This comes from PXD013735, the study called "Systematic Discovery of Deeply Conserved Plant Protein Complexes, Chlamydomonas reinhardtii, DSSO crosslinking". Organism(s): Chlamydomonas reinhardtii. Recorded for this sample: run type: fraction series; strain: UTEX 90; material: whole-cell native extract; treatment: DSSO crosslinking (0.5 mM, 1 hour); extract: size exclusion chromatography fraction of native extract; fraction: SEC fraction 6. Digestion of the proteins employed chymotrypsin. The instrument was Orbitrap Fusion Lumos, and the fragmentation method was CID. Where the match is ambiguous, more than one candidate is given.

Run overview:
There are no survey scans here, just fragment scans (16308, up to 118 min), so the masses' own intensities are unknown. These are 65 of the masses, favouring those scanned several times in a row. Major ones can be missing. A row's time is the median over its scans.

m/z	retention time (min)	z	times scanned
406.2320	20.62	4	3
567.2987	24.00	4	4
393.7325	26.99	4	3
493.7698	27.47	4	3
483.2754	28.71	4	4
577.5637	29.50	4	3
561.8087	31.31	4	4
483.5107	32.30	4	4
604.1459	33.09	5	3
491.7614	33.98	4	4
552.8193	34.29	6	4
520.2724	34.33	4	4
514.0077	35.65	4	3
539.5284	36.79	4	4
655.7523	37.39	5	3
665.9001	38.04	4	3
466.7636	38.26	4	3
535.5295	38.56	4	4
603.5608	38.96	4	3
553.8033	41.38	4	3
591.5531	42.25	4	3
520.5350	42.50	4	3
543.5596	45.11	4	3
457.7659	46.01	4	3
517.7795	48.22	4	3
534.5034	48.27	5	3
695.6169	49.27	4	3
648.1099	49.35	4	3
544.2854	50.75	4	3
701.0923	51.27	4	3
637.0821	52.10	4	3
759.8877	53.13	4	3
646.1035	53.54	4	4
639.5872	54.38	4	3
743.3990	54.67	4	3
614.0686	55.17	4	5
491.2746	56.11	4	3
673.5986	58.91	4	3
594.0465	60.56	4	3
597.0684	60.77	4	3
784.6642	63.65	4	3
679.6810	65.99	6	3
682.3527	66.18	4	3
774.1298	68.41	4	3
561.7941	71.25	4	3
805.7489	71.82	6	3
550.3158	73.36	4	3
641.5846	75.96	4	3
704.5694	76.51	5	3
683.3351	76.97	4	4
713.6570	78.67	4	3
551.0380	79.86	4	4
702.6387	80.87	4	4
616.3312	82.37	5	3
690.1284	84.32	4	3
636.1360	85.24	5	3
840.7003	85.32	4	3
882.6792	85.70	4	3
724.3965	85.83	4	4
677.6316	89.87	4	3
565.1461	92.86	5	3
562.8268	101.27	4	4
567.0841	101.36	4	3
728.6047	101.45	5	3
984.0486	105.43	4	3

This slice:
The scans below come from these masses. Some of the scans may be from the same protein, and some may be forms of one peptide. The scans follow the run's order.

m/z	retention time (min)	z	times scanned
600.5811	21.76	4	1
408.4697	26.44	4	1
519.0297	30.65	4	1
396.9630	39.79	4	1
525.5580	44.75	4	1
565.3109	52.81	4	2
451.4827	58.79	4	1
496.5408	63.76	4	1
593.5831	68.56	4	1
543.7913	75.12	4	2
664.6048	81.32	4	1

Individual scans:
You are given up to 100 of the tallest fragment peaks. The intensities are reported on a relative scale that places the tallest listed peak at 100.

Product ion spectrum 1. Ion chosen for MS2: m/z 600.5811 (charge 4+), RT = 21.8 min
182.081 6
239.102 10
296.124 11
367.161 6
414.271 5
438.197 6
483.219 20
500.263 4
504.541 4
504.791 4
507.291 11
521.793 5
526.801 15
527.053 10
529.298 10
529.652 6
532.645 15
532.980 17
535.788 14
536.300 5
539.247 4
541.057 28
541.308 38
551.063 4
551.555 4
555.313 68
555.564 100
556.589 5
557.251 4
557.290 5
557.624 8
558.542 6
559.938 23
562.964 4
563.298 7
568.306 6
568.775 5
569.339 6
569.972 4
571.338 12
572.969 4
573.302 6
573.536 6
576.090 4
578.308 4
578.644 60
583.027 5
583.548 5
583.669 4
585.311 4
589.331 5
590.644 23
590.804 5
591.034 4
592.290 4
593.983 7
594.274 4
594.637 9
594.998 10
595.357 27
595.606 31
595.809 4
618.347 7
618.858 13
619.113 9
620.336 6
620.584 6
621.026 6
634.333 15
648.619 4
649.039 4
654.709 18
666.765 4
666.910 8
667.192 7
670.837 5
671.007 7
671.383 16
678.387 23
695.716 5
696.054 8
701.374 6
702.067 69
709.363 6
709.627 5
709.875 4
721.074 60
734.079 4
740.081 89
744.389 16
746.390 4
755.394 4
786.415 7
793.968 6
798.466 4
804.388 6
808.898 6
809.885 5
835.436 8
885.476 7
Annotation:
- 182.081: y1
- 239.102: y2
- 296.124: y3
- 367.161: y4
- 438.197: y5
- 539.247: y6
- 804.388: y9
- 529.298: b5
- 798.466: b16++
- 532.645: b16+++
- 621.026: b19+++
- 654.709: b20+++
- 678.387: b21+++
- 702.067: b22+++
- 721.074: b23+++
- 740.081: b24+++
- 569.339: b11-NH3++
- 532.980: b16+++ isotope
Shortlist:
- SIAKERAAKAKEVAAAPPATAAGGY (prob. 0.90)
Protein: Phosphoglycerate dehydrogenase (CHLRE_07g344400v5, A0A2K3DKV5)

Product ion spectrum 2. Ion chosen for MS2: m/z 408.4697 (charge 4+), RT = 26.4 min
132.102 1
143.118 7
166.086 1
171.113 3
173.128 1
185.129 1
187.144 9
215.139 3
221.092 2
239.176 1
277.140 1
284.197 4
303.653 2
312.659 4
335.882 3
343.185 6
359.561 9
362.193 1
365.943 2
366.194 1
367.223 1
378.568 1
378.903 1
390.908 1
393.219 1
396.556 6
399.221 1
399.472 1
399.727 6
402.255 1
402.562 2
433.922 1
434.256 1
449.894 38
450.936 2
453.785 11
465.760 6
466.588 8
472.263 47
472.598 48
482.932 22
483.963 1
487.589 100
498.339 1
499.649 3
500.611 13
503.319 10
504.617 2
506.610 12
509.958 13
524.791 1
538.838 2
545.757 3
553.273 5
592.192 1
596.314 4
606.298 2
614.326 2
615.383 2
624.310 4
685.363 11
Annotation: none made
Shortlist: unassigned

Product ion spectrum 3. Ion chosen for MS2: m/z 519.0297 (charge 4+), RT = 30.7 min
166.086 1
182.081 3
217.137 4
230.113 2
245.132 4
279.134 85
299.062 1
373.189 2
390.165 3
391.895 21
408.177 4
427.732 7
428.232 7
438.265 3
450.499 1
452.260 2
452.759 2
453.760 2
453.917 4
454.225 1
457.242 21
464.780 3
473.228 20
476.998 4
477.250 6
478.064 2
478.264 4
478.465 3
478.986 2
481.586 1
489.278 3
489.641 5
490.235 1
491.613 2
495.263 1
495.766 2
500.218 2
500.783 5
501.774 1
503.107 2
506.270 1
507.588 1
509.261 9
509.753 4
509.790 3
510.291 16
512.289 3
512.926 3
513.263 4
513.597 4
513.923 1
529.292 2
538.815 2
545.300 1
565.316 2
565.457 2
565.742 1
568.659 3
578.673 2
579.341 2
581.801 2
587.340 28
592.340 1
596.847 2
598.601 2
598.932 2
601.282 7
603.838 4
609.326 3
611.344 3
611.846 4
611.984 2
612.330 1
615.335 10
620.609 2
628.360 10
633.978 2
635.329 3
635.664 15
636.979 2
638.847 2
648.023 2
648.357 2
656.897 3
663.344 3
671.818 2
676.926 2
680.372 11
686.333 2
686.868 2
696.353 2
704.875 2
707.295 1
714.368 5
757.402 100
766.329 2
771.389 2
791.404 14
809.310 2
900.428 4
Annotation:
- 453.760: y10++
- 489.278: y11++
- 538.815: y12++
- 587.340: y13++
- 391.895: y13+++
- 680.372: y15++
- 453.917: y15+++
- 491.613: y16+++
- 615.335: y19+++
- 230.113: b2
- 601.282: b5
- 714.368: b6
- 771.389: b7
- 900.428: b8
- 696.353: b6-H2O
Shortlist:
- TQEELLGEPVAGGKGKGKGFA (prob. 0.90)
Protein: YdbS-like PH domain-containing protein (CHLRE_08g358540v5, A0A2K3DG80)

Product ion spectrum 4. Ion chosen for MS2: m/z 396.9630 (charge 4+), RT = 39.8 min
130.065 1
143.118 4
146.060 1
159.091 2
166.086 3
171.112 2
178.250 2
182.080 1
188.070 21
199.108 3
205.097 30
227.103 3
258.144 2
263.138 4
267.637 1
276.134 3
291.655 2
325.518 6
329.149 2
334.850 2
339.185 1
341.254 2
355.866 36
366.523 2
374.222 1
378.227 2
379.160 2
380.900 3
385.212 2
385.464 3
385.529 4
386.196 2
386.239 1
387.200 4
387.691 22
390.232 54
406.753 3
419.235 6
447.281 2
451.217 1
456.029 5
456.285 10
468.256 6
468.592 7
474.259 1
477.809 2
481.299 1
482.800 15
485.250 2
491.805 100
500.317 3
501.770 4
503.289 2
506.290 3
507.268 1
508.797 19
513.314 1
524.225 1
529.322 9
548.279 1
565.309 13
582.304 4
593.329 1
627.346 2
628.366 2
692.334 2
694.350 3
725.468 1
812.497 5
Annotation: none made
Shortlist: no reliable match

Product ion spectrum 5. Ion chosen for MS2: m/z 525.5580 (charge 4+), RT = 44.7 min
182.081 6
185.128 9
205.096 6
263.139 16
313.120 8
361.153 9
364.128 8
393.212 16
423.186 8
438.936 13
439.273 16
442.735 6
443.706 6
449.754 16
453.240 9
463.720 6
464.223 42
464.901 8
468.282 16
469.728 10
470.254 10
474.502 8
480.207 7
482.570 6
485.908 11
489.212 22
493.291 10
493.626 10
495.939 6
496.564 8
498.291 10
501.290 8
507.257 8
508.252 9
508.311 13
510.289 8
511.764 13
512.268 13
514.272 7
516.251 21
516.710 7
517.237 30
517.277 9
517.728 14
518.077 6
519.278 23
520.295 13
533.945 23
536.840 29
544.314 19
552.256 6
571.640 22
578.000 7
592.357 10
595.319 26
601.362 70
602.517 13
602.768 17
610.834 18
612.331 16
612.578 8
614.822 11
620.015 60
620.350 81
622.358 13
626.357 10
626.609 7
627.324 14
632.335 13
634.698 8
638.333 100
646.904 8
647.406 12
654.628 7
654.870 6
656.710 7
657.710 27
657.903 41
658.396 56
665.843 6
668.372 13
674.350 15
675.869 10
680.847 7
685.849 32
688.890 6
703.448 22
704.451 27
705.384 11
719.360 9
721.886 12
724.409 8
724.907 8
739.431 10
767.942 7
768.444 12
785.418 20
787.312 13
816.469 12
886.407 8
Annotation:
- 536.840: y10++
- 601.362: y11++
- 657.903: y12++
- 438.936: y12+++
- 739.431: y13++
- 493.291: y13+++
- 767.942: y14++
- 816.469: y15++
- 620.015: y17+++
- 657.710: y18+++
- 468.282: b4
- 622.358: b6
- 785.418: b7
- 393.212: b7++
- 449.754: b8++
- 514.272: b9++
- 656.710: b18+++
- 592.357: y11-H2O++
- 439.273: y12+++ isotope
- 493.626: y13+++ isotope
- 620.350: y17+++ isotope
- 768.444: y14++ isotope
Shortlist:
- KLPEPGYLEGVKTKDKAIL (prob. 0.99)
Protein: Elongation factor 3 (CHLRE_04g222700v5, A8ISZ1)

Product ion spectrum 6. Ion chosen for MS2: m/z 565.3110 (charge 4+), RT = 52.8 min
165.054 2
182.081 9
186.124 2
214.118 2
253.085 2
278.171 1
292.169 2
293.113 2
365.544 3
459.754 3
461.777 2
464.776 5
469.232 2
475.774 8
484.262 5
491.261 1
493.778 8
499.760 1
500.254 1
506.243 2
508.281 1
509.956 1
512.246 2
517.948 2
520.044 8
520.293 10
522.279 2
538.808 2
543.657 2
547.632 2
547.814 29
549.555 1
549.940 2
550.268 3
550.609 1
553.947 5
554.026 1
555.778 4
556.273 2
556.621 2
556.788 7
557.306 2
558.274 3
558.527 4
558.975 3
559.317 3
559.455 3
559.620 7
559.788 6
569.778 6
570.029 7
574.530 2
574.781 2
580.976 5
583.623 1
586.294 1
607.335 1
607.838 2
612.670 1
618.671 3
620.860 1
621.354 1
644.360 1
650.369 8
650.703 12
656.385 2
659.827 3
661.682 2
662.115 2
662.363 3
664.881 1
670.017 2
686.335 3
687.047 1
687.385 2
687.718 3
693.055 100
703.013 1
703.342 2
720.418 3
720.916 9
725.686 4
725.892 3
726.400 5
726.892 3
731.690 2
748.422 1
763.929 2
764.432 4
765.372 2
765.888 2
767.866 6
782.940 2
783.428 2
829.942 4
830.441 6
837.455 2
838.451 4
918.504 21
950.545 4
Annotation:
- 182.081: y1
- 838.451: y14++
- 484.262: b4
- 292.169: b5++
- 918.504: b16++
- 612.670: b16+++
- 650.369: b17+++
- 693.055: b18+++
- 293.113: y2-NH3
- 559.317: y9-H2O++
- 829.942: y14-NH3++
- 650.703: b17+++ isotope
- 830.441: y14-NH3++ isotope
Shortlist:
- RVNNVEIPNSKRIEVSLQY (prob. 0.85)
- something else (prob. 0.15)
Protein: Uncharacterized protein (CHLRE_12g493950v5, A8JDP6)

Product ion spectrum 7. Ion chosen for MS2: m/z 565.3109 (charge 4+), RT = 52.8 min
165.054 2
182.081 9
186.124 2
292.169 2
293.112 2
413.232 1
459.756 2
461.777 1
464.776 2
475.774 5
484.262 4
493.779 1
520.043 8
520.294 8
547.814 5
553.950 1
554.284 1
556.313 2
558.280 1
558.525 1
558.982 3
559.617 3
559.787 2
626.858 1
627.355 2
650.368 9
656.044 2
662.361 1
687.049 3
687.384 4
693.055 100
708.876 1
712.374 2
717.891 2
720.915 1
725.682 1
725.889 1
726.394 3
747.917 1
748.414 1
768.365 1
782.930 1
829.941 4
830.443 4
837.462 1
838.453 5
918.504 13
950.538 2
Same precursor as scan 6 and at about the same time. Shared peaks include that scan's b4, b5++, b16++, b17+++, b18+++, y1 and y14++.
Annotation:
- 182.081: y1
- 838.453: y14++
- 484.262: b4
- 292.169: b5++
- 712.374: b6
- 413.232: b7++
- 918.504: b16++
- 650.368: b17+++
- 693.055: b18+++
- 293.112: y2-NH3
- 708.876: y12-NH3++
- 829.941: y14-NH3++
- 830.443: y14-NH3++ isotope
Shortlist:
- RVNNVEIPNSKRIEVSLQY (prob. 0.90)
Protein: Uncharacterized protein (CHLRE_12g493950v5, A8JDP6)

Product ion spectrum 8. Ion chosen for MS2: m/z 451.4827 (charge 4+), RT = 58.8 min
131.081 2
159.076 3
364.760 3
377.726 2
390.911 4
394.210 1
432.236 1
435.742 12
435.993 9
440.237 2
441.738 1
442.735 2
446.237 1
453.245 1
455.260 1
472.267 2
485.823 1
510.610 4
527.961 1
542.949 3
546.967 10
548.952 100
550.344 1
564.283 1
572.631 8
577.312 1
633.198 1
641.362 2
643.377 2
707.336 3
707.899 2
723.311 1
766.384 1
Annotation:
- 364.760: y6++
- 485.823: y8++
- 550.344: y9++
- 390.911: y10+++
- 643.377: y11++
- 707.899: y12++
- 472.267: y12+++
- 510.610: y13+++
- 548.952: y14+++
- 572.631: y15+++
- 159.076: b2
- 633.198: b6
- 131.081: a2
Shortlist:
- SADDEDAELEKRLAKL (prob. 0.99)
Protein: YdbS-like PH domain-containing protein (CHLRE_08g358540v5, A0A2K3DG80)

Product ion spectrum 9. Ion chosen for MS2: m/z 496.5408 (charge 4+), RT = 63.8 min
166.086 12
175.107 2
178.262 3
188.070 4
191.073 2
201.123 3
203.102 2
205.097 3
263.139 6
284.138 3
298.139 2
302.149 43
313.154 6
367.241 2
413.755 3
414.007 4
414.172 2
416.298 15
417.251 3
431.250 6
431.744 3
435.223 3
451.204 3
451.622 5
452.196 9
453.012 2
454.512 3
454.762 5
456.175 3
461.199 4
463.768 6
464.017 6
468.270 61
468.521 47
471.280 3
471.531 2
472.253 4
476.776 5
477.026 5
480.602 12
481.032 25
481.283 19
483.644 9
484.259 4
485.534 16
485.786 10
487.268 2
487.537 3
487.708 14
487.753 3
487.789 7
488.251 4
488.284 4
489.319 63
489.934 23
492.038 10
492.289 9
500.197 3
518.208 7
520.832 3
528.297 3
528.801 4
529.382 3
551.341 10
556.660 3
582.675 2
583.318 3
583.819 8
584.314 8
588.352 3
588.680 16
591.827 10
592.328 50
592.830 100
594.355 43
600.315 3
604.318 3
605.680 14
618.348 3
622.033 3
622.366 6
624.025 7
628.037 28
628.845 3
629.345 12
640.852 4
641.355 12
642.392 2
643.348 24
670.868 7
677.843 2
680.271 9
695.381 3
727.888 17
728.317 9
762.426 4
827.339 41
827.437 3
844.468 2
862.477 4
Annotation:
- 416.298: y3
- 529.382: y4
- 520.832: y9++
- 451.622: y11+++
- 489.319: y12+++
- 551.341: y14+++
- 413.755: y14++++
- 594.355: y15+++
- 628.037: y16+++
- 471.280: y16++++
- 203.102: b2
- 518.208: b5
- 472.253: b8++
- 670.868: b12++
- 727.888: b13++
- 500.197: b5-H2O
- 175.107: a2
- 492.038: precursor-H2O++++
- 492.289: precursor-NH3++++
- 414.007: y14++++ isotope
- 471.531: y16++++ isotope
Shortlist:
- TTEADLRRVVAQNIKRL (prob. 0.99)
Protein: Uncharacterized protein (CHLRE_12g493950v5, A8JDP6)

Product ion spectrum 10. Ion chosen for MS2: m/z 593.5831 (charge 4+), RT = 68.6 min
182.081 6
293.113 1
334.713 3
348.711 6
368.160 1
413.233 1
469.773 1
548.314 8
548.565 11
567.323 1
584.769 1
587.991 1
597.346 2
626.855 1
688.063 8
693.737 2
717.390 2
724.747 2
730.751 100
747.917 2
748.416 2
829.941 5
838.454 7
Relative to scan 6, this peptide measures about 113.09 Da heavier. Recurring here: scan 6's y1 and y14++. Shifted by that mass, divided by the ion's charge: that scan's b4 to 597.346 (b5 here), b5++ to 348.711 (b6++ here), b17+++ to 688.063 (b18+++ here), b18+++ to 730.751 (b19+++ here).
Annotation:
- 182.081: y1
- 717.390: y12++
- 838.454: y14++
- 597.346: b5
- 348.711: b6++
- 413.233: b7++
- 469.773: b8++
- 688.063: b18+++
- 730.751: b19+++
- 293.113: y2-NH3
- 829.941: y14-NH3++
Shortlist:
- LRVNNVEIPNSKRIEVSLQY (prob. 0.90)
Protein: Uncharacterized protein (CHLRE_12g493950v5, A8JDP6)

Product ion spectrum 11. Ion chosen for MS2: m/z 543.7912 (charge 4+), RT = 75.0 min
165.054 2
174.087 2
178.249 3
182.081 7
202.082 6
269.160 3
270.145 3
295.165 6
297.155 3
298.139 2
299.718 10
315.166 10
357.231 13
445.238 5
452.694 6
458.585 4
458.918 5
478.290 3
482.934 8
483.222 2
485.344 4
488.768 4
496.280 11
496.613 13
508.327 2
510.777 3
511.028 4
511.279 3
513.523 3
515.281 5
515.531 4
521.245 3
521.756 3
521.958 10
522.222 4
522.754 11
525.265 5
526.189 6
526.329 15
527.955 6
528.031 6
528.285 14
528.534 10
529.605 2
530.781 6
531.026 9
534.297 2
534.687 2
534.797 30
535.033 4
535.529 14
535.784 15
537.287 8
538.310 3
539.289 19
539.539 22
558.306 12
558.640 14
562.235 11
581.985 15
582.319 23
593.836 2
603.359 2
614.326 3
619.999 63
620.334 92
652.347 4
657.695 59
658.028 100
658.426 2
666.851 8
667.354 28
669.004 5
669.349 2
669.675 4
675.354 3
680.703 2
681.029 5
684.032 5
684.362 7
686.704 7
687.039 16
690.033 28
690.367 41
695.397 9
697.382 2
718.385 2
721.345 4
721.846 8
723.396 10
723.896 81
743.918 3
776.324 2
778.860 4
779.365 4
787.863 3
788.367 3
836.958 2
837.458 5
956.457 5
Annotation:
- 485.344: y4
- 299.718: y5++
- 357.231: y6++
- 458.585: y11+++
- 743.918: y12++
- 496.280: y12+++
- 836.958: y13++
- 558.306: y13+++
- 581.985: y14+++
- 619.999: y15+++
- 657.695: y16+++
- 686.704: y17+++
- 515.281: y17++++
- 202.082: b2
- 315.166: b3
- 787.863: b13++
- 297.155: b3-H2O
- 298.139: b3-NH3
- 483.222: b5-NH3
- 721.345: b12-H2O++
- 778.860: b13-H2O++
- 174.087: a2
- 539.289: precursor-H2O++++
- 539.539: precursor-NH3++++
- 776.324: int(PRYEDD)
- 458.918: y11+++ isotope
- 496.613: y12+++ isotope
- 515.531: y17++++ isotope
- 558.640: y13+++ isotope
- 582.319: y14+++ isotope
- 620.334: y15+++ isotope
- 658.028: y16+++ isotope
- 687.039: y17+++ isotope
- 721.846: b12-H2O++ isotope
- 779.365: b13-H2O++ isotope
- 788.367: b13++ isotope
Shortlist:
- NSLNAWLPRYEDDLPKKL (prob. 0.99)
Protein: Uncharacterized protein (CHLRE_11g467535v5, A8JF47)

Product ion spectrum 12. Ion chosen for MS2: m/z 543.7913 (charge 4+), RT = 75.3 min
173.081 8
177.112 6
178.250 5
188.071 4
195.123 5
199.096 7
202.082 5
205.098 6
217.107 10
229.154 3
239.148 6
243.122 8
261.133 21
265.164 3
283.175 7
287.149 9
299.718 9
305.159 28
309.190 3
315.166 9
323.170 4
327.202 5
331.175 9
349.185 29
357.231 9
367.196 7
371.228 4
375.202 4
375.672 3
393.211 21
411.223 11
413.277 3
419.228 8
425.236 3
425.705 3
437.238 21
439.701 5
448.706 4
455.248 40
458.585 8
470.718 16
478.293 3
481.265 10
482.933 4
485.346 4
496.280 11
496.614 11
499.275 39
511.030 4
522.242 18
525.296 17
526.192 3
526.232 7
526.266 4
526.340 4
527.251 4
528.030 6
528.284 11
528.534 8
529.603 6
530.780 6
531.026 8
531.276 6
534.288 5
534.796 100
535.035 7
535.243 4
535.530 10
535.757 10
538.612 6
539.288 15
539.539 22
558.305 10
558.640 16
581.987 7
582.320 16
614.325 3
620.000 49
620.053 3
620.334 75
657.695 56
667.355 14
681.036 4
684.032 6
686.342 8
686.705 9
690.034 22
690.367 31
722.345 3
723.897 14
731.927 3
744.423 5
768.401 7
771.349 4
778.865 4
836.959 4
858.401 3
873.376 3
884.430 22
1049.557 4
Same precursor as scan 11 and at about the same time. Shared peaks include scan 11's y11+++, y12+++, y13++, y13+++, y14+++, y15+++, y16+++ and y17+++.
Annotation:
- 485.346: y4
- 299.718: y5++
- 357.231: y6++
- 458.585: y11+++
- 496.280: y12+++
- 836.959: y13++
- 558.305: y13+++
- 581.987: y14+++
- 620.000: y15+++
- 657.695: y16+++
- 686.705: y17+++
- 202.082: b2
- 315.166: b3
- 778.865: b13-H2O++
- 539.288: precursor-H2O++++
- 539.539: precursor-NH3++++
- 496.614: y12+++ isotope
- 558.640: y13+++ isotope
- 620.334: y15+++ isotope
Shortlist:
- NSLNAWLPRYEDDLPKKL (prob. 0.99)
Protein: Uncharacterized protein (CHLRE_11g467535v5, A8JF47)

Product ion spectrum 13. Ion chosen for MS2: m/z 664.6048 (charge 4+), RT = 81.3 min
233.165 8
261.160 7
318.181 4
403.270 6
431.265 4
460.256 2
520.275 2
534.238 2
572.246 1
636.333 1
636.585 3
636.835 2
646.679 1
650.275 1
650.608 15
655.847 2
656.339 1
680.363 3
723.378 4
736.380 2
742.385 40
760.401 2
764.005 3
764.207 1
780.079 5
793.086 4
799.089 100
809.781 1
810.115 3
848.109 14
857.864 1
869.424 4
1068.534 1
Annotation:
- 520.275: y9++
- 646.679: y17+++
- 680.363: y18+++
- 723.378: y19+++
- 742.385: y20+++
- 780.079: y21+++
- 799.089: y22+++
- 848.109: y23+++
- 261.160: b2
- 318.181: b3
- 431.265: b4
- 636.333: y5-NH3
- 233.165: a2
- 403.270: a4
Shortlist:
- IFGIGETTAQTILRDTGVENKKTY (prob. 0.90)
Protein: Uncharacterized protein (CHLRE_12g493950v5, A8JDP6)

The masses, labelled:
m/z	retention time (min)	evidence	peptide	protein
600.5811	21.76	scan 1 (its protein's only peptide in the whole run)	SIAKERAAKAKEVAAAPPATAAGGY	Phosphoglycerate dehydrogenase (A0A2K3DKV5) (rests on one peptide)
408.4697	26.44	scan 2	unlabelled	-
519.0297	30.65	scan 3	TQEELLGEPVAGGKGKGKGFA	YdbS-like PH domain-containing protein (A0A2K3DG80)
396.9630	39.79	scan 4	unlabelled	-
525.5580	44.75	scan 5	KLPEPGYLEGVKTKDKAIL	Elongation factor 3 (A8ISZ1)
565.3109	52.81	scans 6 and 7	RVNNVEIPNSKRIEVSLQY	Uncharacterized protein (A8JDP6)
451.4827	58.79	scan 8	SADDEDAELEKRLAKL	YdbS-like PH domain-containing protein (A0A2K3DG80)
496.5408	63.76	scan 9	TTEADLRRVVAQNIKRL	Uncharacterized protein (A8JDP6)
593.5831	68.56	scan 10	LRVNNVEIPNSKRIEVSLQY	Uncharacterized protein (A8JDP6)
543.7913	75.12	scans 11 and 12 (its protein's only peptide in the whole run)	NSLNAWLPRYEDDLPKKL	Uncharacterized protein (A8JF47) (rests on one peptide)
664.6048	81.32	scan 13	IFGIGETTAQTILRDTGVENKKTY	Uncharacterized protein (A8JDP6)

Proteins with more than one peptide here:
- Scans 3 and 8: 2 peptides of YdbS-like PH domain-containing protein (CHLRE_08g358540v5, A0A2K3DG80). These scans cover residues 37-52 and 227-247 of its 247 residues.
- Scans 6, 7, 9, 10 and 13: 4 peptides of Uncharacterized protein (CHLRE_12g493950v5, A8JDP6). These scans cover residues 43-86 and 104-120 of its 164 residues.